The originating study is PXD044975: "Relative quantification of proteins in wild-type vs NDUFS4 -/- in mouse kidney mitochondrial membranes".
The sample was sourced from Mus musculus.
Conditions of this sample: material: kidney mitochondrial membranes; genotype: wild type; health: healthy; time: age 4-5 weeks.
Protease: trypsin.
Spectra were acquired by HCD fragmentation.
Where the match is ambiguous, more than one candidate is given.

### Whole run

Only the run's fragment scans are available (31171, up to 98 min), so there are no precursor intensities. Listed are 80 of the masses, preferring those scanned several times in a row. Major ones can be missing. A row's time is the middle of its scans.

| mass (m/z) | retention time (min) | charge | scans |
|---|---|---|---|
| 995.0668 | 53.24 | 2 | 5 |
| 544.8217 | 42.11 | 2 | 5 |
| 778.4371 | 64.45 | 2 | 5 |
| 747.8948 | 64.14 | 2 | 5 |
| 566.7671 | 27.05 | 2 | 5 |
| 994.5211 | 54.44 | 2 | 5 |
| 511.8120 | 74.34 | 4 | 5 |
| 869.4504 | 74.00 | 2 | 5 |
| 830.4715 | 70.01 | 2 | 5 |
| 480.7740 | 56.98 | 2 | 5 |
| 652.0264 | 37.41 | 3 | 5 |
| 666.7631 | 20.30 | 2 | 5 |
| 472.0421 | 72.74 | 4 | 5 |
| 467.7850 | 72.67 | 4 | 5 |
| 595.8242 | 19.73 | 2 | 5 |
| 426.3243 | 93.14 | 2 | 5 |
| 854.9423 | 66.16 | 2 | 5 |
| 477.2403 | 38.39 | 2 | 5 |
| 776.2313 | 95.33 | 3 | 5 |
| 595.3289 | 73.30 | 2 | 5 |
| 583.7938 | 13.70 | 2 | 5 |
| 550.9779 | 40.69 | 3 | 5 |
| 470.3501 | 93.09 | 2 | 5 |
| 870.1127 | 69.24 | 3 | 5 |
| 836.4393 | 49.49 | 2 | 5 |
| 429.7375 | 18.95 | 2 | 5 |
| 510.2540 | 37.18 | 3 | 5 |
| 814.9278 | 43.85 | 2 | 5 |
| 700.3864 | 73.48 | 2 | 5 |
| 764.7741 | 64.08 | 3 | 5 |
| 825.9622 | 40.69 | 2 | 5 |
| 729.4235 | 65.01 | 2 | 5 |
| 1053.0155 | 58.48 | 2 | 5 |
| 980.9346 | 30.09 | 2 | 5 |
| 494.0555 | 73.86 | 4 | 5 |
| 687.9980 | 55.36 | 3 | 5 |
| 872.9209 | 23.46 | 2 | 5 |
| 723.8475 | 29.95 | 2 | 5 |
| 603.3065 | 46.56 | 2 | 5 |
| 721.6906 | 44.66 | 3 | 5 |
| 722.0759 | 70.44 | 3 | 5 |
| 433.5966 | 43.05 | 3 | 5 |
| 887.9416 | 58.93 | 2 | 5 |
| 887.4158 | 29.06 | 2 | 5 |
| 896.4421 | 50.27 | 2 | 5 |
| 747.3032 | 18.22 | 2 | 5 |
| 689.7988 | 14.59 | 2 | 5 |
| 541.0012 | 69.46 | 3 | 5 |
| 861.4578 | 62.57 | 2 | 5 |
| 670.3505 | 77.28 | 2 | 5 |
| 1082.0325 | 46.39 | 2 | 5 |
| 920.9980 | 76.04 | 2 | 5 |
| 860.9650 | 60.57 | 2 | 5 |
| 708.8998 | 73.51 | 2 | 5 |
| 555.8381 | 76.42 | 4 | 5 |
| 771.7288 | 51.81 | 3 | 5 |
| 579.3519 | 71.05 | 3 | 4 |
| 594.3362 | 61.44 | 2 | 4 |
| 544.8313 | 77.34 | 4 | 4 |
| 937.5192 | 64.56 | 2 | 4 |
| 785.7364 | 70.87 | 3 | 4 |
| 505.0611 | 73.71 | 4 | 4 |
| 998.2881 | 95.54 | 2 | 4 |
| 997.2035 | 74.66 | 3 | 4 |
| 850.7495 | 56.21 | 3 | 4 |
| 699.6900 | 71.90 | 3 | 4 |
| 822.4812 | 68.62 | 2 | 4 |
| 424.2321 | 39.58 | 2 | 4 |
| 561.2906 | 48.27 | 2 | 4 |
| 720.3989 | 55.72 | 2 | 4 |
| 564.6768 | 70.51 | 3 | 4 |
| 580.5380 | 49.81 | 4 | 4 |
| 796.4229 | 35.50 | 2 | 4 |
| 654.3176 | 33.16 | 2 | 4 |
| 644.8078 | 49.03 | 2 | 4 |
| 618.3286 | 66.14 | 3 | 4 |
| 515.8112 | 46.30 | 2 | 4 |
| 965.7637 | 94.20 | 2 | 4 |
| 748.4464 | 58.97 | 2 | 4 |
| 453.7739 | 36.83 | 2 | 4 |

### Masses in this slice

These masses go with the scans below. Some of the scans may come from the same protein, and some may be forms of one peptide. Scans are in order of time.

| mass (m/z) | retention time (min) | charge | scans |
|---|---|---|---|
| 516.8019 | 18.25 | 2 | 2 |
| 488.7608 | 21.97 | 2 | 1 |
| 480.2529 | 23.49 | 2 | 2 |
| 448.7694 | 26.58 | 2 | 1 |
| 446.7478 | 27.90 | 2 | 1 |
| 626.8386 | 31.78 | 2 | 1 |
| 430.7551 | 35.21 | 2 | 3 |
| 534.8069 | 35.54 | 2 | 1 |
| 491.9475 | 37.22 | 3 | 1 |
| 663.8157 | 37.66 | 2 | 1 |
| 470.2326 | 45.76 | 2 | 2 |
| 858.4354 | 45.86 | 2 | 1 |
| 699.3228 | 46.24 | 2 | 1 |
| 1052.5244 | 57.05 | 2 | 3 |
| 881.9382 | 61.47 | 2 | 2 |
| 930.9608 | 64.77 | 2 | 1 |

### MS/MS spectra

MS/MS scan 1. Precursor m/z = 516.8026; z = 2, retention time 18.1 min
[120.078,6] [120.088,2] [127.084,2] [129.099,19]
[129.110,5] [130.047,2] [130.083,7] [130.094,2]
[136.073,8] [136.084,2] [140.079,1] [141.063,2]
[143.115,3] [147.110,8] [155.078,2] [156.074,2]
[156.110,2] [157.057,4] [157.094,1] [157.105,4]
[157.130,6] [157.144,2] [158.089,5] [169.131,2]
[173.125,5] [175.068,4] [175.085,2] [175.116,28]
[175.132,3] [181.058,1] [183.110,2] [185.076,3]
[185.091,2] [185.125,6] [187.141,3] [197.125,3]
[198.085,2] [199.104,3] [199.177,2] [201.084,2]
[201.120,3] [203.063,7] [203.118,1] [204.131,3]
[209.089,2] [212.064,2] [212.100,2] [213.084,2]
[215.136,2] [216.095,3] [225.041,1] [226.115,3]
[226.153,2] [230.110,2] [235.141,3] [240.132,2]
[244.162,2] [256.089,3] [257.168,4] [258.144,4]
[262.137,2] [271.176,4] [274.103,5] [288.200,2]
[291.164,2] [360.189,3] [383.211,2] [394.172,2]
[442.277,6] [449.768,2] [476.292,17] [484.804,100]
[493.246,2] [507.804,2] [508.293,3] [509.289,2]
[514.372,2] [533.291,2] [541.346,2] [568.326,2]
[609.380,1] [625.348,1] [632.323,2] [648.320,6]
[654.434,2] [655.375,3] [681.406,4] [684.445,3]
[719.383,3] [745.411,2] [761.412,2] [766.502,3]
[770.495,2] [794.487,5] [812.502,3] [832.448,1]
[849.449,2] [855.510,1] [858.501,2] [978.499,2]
Leading candidate: RQM(ox)SLLLR
Posterior probability: 35%
From: ATP synthase F(1) complex subunit alpha, mitochondrial (Atp5f1a, Q03265), if the peptide is right
Labelled peaks:
175.116,y1
288.200,y2
514.372,y4
632.323,b5
745.411,b6
858.501,b7
158.089,y1-NH3
271.176,y2-NH3
684.445,y6-CH4SO
812.502,y7-CH4SO
568.326,b5-CH4SO
681.406,b6-CH4SO
794.487,b7-CH4SO
257.168,a2
484.804,prec-CH4SO(2+)
507.804,prec-H2O(2+)
508.293,prec-NH3(2+)

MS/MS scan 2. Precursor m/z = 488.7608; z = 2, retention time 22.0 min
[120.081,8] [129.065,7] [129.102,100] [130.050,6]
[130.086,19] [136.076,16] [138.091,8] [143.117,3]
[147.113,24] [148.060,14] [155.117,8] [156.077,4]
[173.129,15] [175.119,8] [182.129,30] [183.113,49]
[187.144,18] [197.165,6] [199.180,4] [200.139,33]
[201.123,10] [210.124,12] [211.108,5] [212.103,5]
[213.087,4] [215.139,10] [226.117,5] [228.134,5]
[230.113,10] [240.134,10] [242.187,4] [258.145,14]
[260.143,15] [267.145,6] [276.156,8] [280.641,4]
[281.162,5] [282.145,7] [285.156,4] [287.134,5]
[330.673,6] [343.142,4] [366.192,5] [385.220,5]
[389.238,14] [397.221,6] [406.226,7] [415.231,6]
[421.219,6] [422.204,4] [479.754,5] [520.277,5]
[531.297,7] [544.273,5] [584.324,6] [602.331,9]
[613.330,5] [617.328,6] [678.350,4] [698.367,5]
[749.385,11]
Leading candidate: QVAGTMKLE
Posterior probability: 99%
From: ATP synthase F(1) complex subunit alpha, mitochondrial (Atp5f1a, Q03265)
Labelled peaks:
148.060,y1
389.238,y3
520.277,y4
678.350,y6
749.385,y7
228.134,b2
415.231,b8(2+)
130.050,y1-H2O
330.673,y6-H2O(2+)
366.192,y7-H2O(2+)
210.124,b2-H2O
211.108,b2-NH3
281.162,b3-H2O
282.145,b3-NH3
698.367,b7-H2O
406.226,b8-H2O(2+)
200.139,a2
479.754,prec-H2O(2+)
212.103,int AGT-H2O
230.113,int AGT

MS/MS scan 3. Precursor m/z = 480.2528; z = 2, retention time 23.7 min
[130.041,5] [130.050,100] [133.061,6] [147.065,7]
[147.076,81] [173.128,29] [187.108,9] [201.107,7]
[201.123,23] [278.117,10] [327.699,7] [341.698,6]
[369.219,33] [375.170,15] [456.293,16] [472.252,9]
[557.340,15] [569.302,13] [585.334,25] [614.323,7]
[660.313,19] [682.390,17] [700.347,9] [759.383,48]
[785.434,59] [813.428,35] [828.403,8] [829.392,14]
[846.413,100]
Leading candidate: ISVREPMQ
Posterior probability: 99%
From: ATP synthase F(1) complex subunit alpha, mitochondrial (Atp5f1a, Q03265)
Labelled peaks:
147.076,y1
278.117,y2
375.170,y3
660.313,y5
759.383,y6
846.413,y7
201.123,b2
456.293,b4
585.334,b5
682.390,b6
341.698,b6(2+)
813.428,b7
130.050,y1-NH3
828.403,y7-H2O
829.392,y7-NH3
173.128,a2
557.340,a5
785.434,a7
187.108,int SV
472.252,int SVRE

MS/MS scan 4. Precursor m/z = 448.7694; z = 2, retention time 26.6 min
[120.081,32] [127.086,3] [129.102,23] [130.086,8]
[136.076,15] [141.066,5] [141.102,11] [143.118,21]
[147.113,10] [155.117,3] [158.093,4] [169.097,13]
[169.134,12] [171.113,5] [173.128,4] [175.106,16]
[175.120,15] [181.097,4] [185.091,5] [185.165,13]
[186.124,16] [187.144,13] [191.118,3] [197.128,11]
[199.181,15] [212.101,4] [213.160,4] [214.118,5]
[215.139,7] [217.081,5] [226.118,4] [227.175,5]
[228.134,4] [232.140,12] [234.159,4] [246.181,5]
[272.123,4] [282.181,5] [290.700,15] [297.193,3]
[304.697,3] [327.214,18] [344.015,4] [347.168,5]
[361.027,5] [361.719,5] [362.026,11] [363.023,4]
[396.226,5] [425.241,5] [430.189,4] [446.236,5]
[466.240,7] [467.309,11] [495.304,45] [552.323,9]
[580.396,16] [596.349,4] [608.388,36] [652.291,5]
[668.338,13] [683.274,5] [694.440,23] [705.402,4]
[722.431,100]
Leading candidate: GIRPAINVG
Posterior probability: 95%
From: ATP synthase F(1) complex subunit alpha, mitochondrial (Atp5f1a, Q03265)
Labelled peaks:
175.106,y2
171.113,b2
327.214,b3
495.304,b5
608.388,b6
304.697,b6(2+)
722.431,b7
361.719,b7(2+)
272.123,y3-NH3
705.402,b7-NH3
143.118,a2
467.309,a5
580.396,a6
694.440,a7
282.181,int PAI
396.226,int PAIN

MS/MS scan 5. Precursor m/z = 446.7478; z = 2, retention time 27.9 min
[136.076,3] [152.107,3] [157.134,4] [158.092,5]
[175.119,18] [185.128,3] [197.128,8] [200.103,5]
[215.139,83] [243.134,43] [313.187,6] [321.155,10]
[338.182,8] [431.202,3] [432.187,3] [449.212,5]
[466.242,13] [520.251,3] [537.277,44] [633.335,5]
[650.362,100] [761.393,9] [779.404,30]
Leading candidate: LELAQYR
Posterior probability: 99%
From: ATP synthase F(1) complex subunit alpha, mitochondrial (Atp5f1a, Q03265)
Labelled peaks:
175.119,y1
338.182,y2
466.242,y3
537.277,y4
650.362,y5
779.404,y6
243.134,b2
158.092,y1-NH3
321.155,y2-NH3
449.212,y3-NH3
520.251,y4-NH3
633.335,y5-NH3
761.393,y6-H2O
215.139,a2
157.134,int LA-CO
185.128,int LA
200.103,int AQ
313.187,int LAQ
136.076,imm(Y)

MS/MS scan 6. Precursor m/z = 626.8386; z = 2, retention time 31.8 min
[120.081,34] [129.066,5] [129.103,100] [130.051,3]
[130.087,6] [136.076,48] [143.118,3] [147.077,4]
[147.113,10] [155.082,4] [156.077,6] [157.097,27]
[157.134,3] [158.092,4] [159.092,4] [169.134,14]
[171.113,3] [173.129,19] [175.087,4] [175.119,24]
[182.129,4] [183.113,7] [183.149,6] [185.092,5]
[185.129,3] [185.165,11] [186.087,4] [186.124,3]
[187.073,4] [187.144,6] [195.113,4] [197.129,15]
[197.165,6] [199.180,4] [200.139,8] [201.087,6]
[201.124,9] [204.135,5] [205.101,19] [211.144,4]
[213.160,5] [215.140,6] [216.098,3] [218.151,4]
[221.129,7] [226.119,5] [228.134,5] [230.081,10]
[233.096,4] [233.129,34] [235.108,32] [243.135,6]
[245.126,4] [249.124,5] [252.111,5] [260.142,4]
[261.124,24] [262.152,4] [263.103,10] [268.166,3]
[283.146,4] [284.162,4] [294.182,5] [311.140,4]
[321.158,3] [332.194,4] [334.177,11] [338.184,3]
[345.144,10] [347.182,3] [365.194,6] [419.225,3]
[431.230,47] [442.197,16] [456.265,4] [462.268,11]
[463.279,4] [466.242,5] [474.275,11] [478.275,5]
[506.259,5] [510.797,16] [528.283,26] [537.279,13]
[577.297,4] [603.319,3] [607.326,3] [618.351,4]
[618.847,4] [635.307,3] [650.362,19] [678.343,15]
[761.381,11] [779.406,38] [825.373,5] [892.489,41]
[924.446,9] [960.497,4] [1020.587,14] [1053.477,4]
Against scan 5, this peptide measures about 360.18 Da heavier. Recurring here: that scan's y1, y2, y3, y4, y5 and y6. Shifted by that mass: scan 5's b2 to 603.319 (b5 here).
Leading candidate: TMKLELAQYR
Posterior probability: 99%
From: ATP synthase F(1) complex subunit alpha, mitochondrial (Atp5f1a, Q03265)
Labelled peaks:
175.119,y1
338.184,y2
466.242,y3
537.279,y4
650.362,y5
779.406,y6
892.489,y7
1020.587,y8
510.797,y8(2+)
233.096,b2
474.275,b4
603.319,b5
158.092,y1-NH3
321.158,y2-NH3
456.265,b4-H2O
205.101,a2
136.076,imm(Y)

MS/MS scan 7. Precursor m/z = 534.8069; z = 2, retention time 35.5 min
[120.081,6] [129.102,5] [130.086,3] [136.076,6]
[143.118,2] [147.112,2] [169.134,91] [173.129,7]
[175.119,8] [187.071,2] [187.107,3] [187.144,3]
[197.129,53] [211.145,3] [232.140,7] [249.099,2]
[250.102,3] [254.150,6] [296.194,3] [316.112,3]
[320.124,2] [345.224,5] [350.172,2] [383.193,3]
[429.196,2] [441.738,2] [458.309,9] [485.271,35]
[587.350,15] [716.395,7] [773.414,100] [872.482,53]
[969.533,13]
Leading candidate: VPVGEELLGR
Posterior probability: 99%
From: ATP synthase F(1) complex subunit alpha, mitochondrial (Atp5f1a, Q03265)
Labelled peaks:
175.119,y1
232.140,y2
345.224,y3
458.309,y4
587.350,y5
716.395,y6
773.414,y7
872.482,y8
969.533,y9
485.271,y9(2+)
197.129,b2
296.194,b3
169.134,a2
187.071,int GE
254.150,int PVG
316.112,int GEE
383.193,int PVGE
429.196,int GEEL

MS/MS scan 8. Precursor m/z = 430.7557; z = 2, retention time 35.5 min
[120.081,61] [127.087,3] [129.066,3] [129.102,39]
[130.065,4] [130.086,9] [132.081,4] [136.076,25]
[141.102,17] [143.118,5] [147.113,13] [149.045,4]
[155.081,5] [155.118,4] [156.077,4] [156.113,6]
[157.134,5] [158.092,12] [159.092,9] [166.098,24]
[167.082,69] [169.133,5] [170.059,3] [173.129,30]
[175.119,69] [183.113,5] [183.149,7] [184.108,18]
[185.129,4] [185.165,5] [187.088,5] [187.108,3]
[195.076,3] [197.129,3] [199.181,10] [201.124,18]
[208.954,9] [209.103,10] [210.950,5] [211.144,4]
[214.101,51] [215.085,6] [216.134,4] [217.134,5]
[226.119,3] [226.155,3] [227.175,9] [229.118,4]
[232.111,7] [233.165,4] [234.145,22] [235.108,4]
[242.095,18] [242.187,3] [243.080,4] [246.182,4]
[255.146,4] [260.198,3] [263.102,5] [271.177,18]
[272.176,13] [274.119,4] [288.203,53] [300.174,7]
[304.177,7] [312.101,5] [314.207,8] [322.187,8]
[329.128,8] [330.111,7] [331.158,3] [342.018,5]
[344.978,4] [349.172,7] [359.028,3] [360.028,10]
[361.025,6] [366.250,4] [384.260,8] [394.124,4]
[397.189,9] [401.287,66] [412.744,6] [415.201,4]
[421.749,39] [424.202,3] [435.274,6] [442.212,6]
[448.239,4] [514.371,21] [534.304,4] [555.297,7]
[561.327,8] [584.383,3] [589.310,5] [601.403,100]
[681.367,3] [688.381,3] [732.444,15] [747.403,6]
Leading candidate: QMSLLLR
Posterior probability: 99%
From: ATP synthase F(1) complex subunit alpha, mitochondrial (Atp5f1a, Q03265)
Labelled peaks:
175.119,y1
288.203,y2
401.287,y3
514.371,y4
601.403,y5
732.444,y6
158.092,y1-NH3
271.177,y2-NH3
384.260,y3-NH3
242.095,b2-H2O
243.080,b2-NH3
329.128,b3-H2O
330.111,b3-NH3
442.212,b4-H2O
555.297,b5-H2O
232.111,a2
421.749,prec-H2O(2+)
314.207,int SLL

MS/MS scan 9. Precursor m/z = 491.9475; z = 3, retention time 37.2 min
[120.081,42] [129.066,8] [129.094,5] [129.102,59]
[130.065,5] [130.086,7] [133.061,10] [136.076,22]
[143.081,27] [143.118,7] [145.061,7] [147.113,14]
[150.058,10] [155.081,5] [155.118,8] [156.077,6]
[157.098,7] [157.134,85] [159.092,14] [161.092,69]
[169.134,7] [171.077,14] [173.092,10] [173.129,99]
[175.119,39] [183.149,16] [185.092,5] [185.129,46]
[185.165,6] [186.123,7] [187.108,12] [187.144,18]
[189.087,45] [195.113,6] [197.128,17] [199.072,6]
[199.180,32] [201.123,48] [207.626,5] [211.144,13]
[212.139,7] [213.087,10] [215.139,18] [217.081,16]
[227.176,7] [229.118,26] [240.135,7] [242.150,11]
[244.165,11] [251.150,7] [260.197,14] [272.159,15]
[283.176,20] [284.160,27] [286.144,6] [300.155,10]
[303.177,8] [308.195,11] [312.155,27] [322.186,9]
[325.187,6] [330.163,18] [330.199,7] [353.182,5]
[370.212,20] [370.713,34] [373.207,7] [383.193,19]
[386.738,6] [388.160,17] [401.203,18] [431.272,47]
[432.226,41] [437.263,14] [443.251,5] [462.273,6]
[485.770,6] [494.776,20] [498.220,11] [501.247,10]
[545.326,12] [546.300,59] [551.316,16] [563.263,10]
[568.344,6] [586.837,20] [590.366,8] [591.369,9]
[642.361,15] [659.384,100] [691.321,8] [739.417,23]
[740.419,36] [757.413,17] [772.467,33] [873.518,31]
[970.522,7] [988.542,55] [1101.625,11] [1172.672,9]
Leading candidate: TSIAIDTIIN(deam)QKR
Posterior probability: 99%
From: ATP synthase F(1) complex subunit alpha, mitochondrial (Atp5f1a, Q03265)
Labelled peaks:
175.119,y1
431.272,y3
546.300,y4
659.384,y5
330.199,y5(2+)
772.467,y6
386.738,y6(2+)
873.518,y7
437.263,y7(2+)
988.542,y8
494.776,y8(2+)
1101.625,y9
551.316,y9(2+)
1172.672,y10
586.837,y10(2+)
189.087,b2
373.207,b4
207.626,y3-NH3(2+)
642.361,y5-NH3
970.522,y8-H2O
485.770,y8-H2O(2+)
171.077,b2-H2O
284.160,b3-H2O
161.092,a2
272.159,int SIA
300.155,int AID
312.155,int IDT-H2O
330.163,int IDT
401.203,int AIDT
443.251,int IDTI

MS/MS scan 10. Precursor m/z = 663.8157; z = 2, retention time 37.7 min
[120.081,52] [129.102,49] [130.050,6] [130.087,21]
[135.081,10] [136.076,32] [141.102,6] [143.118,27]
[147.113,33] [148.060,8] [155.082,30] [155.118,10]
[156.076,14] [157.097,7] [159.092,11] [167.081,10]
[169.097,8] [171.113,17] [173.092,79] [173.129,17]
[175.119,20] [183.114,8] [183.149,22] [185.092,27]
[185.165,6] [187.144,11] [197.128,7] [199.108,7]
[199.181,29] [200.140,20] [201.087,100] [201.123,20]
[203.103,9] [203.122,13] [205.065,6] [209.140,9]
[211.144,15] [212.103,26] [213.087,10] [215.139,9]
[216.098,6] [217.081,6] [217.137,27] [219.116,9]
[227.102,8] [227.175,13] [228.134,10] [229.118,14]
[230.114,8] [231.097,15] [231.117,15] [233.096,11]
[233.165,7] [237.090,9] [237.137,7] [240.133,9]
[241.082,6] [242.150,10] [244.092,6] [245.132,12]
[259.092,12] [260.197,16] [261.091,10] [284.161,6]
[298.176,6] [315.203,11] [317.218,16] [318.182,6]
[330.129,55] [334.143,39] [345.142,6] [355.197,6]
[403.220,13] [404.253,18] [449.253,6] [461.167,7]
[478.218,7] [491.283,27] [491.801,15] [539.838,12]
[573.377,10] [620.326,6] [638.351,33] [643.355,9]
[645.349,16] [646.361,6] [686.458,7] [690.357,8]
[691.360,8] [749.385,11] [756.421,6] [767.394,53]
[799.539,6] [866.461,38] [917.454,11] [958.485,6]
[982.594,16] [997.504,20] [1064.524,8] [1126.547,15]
Leading candidate: AEEMVEFSSGLK
Posterior probability: 99%
From: ATP synthase F(1) complex subunit alpha, mitochondrial (Atp5f1a, Q03265)
Labelled peaks:
147.113,y1
260.197,y2
317.218,y3
404.253,y4
491.283,y5
638.351,y6
767.394,y7
866.461,y8
997.504,y9
1126.547,y10
201.087,b2
330.129,b3
461.167,b4
129.102,y1-H2O
130.087,y1-NH3
749.385,y7-H2O
173.092,a2
120.081,imm(F)

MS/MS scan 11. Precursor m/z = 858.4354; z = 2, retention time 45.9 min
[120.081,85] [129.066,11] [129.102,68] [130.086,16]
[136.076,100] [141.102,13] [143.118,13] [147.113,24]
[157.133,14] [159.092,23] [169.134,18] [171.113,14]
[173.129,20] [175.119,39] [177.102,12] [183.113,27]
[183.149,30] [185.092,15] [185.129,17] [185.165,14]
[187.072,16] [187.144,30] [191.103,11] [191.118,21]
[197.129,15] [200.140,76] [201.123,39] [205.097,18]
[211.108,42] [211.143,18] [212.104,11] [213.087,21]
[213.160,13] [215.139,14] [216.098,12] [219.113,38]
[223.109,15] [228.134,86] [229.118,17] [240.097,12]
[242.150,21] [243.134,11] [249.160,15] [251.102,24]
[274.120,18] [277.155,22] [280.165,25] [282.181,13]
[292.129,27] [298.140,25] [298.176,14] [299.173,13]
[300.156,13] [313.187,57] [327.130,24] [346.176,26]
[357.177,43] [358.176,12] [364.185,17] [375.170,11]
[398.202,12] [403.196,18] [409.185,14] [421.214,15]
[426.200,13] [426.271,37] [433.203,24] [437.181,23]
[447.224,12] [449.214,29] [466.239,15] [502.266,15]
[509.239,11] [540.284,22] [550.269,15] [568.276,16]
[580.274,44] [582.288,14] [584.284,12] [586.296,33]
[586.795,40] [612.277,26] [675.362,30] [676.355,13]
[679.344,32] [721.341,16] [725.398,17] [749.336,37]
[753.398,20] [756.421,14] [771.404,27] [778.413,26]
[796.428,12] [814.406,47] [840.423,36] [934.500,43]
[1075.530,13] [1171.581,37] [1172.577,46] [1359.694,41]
Leading candidate: NLEPDNVGVVVFGNDK
Posterior probability: 99%
From: ATP synthase F(1) complex subunit alpha, mitochondrial (Atp5f1a, Q03265)
Labelled peaks:
147.113,y1
433.203,y4
580.274,y5
679.344,y6
778.413,y7
934.500,y9
1359.694,y13
228.134,b2
357.177,b3
129.102,y1-H2O
130.086,y1-NH3
358.176,y3-H2O
211.108,b2-NH3
200.140,a2
327.130,int PDN
426.200,int PDNV
582.288,int PDNVGV
120.081,imm(F)

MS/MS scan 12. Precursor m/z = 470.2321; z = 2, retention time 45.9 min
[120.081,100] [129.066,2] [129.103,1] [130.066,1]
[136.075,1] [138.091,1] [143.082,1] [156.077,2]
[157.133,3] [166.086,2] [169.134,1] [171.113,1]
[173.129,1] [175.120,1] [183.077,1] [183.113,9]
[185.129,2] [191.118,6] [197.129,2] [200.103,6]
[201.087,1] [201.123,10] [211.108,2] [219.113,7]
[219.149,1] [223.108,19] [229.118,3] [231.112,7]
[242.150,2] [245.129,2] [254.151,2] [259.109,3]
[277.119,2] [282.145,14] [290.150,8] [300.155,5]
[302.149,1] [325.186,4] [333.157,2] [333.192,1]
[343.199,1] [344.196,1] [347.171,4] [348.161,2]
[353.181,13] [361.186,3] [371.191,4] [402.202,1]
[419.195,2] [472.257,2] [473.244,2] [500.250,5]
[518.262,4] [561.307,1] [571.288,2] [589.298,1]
Leading candidate: EVAAFAQFG
Posterior probability: 99%
From: ATP synthase F(1) complex subunit alpha, mitochondrial (Atp5f1a, Q03265)
Labelled peaks:
223.108,y2
229.118,b2
300.155,b3
371.191,b4
518.262,b5
589.298,b6
333.157,y3-H2O
211.108,b2-H2O
282.145,b3-H2O
353.181,b4-H2O
500.250,b5-H2O
571.288,b6-H2O
201.123,a2
343.199,a4
143.082,int AA
171.113,int VA
191.118,int AF-CO
200.103,int AQ
219.113,int AF
242.150,int VAA
290.150,int AAF
347.171,int FAQ
361.186,int AAFA
120.081,imm(F)

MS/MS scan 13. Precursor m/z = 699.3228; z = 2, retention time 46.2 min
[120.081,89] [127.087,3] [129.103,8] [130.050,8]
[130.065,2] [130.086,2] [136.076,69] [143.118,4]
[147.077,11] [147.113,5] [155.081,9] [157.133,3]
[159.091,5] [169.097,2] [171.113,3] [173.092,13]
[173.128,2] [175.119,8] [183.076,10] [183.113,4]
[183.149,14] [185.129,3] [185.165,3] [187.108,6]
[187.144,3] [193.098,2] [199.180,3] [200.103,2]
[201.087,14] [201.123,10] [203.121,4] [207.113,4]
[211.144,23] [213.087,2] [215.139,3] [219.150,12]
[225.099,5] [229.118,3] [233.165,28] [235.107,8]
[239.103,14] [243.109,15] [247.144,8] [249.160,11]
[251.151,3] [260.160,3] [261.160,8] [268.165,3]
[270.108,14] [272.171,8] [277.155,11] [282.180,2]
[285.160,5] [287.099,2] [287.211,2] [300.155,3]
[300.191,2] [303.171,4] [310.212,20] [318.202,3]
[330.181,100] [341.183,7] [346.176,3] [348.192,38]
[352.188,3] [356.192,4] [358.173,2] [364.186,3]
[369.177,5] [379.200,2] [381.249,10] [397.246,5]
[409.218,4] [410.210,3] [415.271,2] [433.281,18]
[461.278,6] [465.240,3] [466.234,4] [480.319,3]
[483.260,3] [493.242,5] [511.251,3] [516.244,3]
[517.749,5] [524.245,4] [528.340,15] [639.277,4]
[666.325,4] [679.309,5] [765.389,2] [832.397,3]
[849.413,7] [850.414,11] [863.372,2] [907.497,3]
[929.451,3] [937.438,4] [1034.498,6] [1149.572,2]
Leading candidate: EAYPGDVFYLHS
Posterior probability: 85%
From: ATP synthase F(1) complex subunit alpha, mitochondrial (Atp5f1a, Q03265)
Labelled peaks:
243.109,y2
356.192,y3
666.325,y5
765.389,y6
937.438,y8
1034.498,y9
517.749,y9(2+)
201.087,b2
225.099,y2-H2O
183.076,b2-H2O
173.092,a2
270.108,int PGD
369.177,int PGDV
410.210,int VFY
516.244,int PGDVF
679.309,int PGDVFY
120.081,imm(F)
136.076,imm(Y)

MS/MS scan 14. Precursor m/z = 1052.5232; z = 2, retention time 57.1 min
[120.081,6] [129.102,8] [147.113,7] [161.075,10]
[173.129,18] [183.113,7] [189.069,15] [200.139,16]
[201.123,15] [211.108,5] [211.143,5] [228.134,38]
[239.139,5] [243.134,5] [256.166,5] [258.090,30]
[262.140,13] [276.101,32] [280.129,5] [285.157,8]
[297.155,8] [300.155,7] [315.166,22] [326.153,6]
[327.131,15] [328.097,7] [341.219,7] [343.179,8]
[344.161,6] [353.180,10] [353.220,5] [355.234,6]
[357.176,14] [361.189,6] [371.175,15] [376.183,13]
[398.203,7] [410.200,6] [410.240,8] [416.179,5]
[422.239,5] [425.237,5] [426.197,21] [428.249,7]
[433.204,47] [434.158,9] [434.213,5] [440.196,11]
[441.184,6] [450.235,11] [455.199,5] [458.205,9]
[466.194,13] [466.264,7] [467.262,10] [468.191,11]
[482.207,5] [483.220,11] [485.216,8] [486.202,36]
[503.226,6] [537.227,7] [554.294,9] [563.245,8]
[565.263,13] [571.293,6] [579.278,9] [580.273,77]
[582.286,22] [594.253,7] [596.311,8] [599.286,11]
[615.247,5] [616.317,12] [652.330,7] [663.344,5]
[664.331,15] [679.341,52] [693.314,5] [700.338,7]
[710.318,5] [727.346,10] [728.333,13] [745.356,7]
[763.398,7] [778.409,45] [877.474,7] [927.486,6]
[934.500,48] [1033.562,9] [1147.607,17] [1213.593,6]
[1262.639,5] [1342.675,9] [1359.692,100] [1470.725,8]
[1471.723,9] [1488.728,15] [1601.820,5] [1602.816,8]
Relative to scan 11, the neutral mass is about 388.18 Da heavier. The peaks in common include scan 11's y1, y4, y5, y6, y7, y9 and y13. Moved by the same mass: scan 11's b2 to 616.317 (b6 here), b3 to 745.356 (b7 here).
Leading candidate: GMSLNLEPDNVGVVVFGNDK
Posterior probability: 99%
From: ATP synthase F(1) complex subunit alpha, mitochondrial (Atp5f1a, Q03265)
Labelled peaks:
147.113,y1
262.140,y2
376.183,y3
433.204,y4
580.273,y5
679.341,y6
778.409,y7
877.474,y8
934.500,y9
1033.562,y10
1147.607,y11
1262.639,y12
1359.692,y13
1488.728,y14
1601.820,y15
189.069,b2
276.101,b3
503.226,b5
616.317,b6
745.356,b7
129.102,y1-H2O
416.179,y4-NH3
563.245,y5-NH3
1342.675,y13-NH3
1470.725,y14-H2O
258.090,b3-H2O
371.175,b4-H2O
485.216,b5-H2O
486.202,b5-NH3
599.286,b6-NH3
727.346,b7-H2O
728.333,b7-NH3
161.075,a2
173.129,int SL-CO
183.113,int SL-H2O
200.139,int LN-CO
201.123,int SL
228.134,int LN
243.134,int LE
256.166,int VGV
297.155,int SLN-H2O
315.166,int SLN
327.131,int PDN
341.219,int LNL
355.234,int VGVV
357.176,int NLE
426.197,int PDNV
428.249,int SLNL
483.220,int PDNVG
582.286,int PDNVGV
120.081,imm(F)
1471.723,y14-H2O isotope
1602.816,y15 isotope

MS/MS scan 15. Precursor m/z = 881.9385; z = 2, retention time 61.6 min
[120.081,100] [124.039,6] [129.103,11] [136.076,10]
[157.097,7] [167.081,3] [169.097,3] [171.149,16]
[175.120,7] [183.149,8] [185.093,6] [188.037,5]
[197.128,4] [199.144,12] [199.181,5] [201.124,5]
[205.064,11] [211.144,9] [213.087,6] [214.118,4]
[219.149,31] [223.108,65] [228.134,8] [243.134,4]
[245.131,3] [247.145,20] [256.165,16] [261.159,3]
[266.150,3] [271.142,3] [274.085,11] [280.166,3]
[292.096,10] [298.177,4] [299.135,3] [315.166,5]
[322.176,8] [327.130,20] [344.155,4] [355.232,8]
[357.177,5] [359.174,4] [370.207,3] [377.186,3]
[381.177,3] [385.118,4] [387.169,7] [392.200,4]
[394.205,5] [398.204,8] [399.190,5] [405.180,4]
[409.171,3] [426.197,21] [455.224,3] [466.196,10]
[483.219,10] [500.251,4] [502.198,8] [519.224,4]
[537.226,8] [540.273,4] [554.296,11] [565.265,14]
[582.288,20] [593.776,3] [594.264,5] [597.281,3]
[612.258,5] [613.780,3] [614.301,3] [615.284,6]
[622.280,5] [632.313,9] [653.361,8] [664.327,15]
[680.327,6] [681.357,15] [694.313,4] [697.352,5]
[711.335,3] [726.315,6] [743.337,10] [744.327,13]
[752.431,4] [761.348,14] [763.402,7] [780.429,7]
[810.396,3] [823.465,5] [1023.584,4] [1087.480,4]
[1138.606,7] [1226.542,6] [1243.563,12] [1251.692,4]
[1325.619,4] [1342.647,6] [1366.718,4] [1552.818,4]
Leading candidate: GM(ox)SLNLEPDNVGVVVFG
Posterior probability: 99%
From: ATP synthase F(1) complex subunit alpha, mitochondrial (Atp5f1a, Q03265)
Labelled peaks:
223.108,y2
322.176,y3
205.064,b2
292.096,b3
405.180,b4
519.224,b5
632.313,b6
761.348,b7
1087.480,b10
1243.563,b12
274.085,b3-H2O
387.169,b4-H2O
455.224,b5-CH4SO
502.198,b5-NH3
614.301,b6-H2O
615.284,b6-NH3
697.352,b7-CH4SO
743.337,b7-H2O
744.327,b7-NH3
1226.542,b12-NH3
377.186,a4
256.165,int VGV
271.142,int NVG
315.166,int SLN
327.130,int PDN
355.232,int VGVV
357.177,int NLE
370.207,int NVGV
426.197,int PDNV
483.219,int PDNVG
582.288,int PDNVGV
120.081,imm(F)

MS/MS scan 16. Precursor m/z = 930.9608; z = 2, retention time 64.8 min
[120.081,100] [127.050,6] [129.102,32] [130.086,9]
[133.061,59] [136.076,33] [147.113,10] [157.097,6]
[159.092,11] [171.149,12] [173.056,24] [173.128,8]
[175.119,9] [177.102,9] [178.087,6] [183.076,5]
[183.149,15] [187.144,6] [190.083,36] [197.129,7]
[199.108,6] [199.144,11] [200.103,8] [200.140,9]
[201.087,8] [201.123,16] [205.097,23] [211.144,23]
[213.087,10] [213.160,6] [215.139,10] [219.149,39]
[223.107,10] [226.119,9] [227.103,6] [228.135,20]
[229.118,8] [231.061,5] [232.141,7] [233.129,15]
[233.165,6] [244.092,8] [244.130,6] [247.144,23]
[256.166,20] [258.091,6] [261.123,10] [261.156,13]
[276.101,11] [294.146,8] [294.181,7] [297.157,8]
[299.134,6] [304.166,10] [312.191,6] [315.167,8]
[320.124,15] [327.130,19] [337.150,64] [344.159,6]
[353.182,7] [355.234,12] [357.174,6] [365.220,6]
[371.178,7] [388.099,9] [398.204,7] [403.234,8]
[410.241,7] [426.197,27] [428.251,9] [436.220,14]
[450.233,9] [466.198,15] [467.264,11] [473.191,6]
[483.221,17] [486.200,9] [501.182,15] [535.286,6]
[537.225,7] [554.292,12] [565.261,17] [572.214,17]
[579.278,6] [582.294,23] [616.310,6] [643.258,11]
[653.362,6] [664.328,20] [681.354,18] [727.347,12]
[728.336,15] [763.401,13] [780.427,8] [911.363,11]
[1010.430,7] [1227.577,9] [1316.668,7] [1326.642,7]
Against scan 14, this peptide measures about 243.12 Da lighter. The peaks in common include that scan's b3 and b6. Moved by the same mass: that scan's y3 to 133.061 (y1 here), y4 to 190.083 (y2 here), y5 to 337.150 (y3 here), y6 to 436.220 (y4 here), y7 to 535.286 (y5 here).
Leading candidate: GMSLNLEPDNVGVVVFGN
Posterior probability: 90%
From: ATP synthase F(1) complex subunit alpha, mitochondrial (Atp5f1a, Q03265)
Labelled peaks:
133.061,y1
190.083,y2
337.150,y3
436.220,y4
535.286,y5
276.101,b3
616.310,b6
1227.577,b12
1326.642,b13
173.056,y2-NH3
320.124,y3-NH3
258.091,b3-H2O
371.178,b4-H2O
486.200,b5-NH3
727.347,b7-H2O
728.336,b7-NH3
256.166,int VGV
297.157,int SLN-H2O
304.166,int VFG
315.167,int SLN
327.130,int PDN
355.234,int VGVV
357.174,int NLE
403.234,int VVFG
426.197,int PDNV
428.251,int SLNL
483.221,int PDNVG
120.081,imm(F)

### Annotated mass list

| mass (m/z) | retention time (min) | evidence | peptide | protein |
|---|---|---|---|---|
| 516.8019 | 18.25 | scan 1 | RQM(ox)SLLLR (only a guess) | Atp5f1a, if the peptide is right |
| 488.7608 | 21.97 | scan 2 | QVAGTMKLE | Atp5f1a |
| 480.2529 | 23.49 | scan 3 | ISVREPMQ | Atp5f1a |
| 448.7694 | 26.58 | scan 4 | GIRPAINVG | Atp5f1a |
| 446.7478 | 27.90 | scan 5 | LELAQYR | Atp5f1a |
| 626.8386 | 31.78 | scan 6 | TMKLELAQYR | Atp5f1a |
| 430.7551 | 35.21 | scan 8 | QMSLLLR | Atp5f1a |
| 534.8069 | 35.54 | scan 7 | VPVGEELLGR | Atp5f1a |
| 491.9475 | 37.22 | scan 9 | TSIAIDTIIN(deam)QKR | Atp5f1a |
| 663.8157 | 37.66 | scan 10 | AEEMVEFSSGLK | Atp5f1a |
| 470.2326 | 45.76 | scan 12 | EVAAFAQFG | Atp5f1a |
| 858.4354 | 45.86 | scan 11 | NLEPDNVGVVVFGNDK | Atp5f1a |
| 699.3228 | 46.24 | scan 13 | EAYPGDVFYLHS | Atp5f1a |
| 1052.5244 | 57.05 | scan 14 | GMSLNLEPDNVGVVVFGNDK | Atp5f1a |
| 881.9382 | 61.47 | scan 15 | GM(ox)SLNLEPDNVGVVVFG | Atp5f1a |
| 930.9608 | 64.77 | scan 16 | GMSLNLEPDNVGVVVFGN | Atp5f1a |

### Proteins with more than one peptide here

- Scans 2, 3, 4, 5, 6, 7, 8, 9, 10, 11, 12, 13, 14, 15 and 16: 15 peptides of ATP synthase F(1) complex subunit alpha, mitochondrial (Atp5f1a, Q03265). These scans cover residues 92-123, 140-149, 183-190, 219-231, 323-329, 335-346, 403-411 and 428-450 of its 553 residues. Scan 1 may belong here too.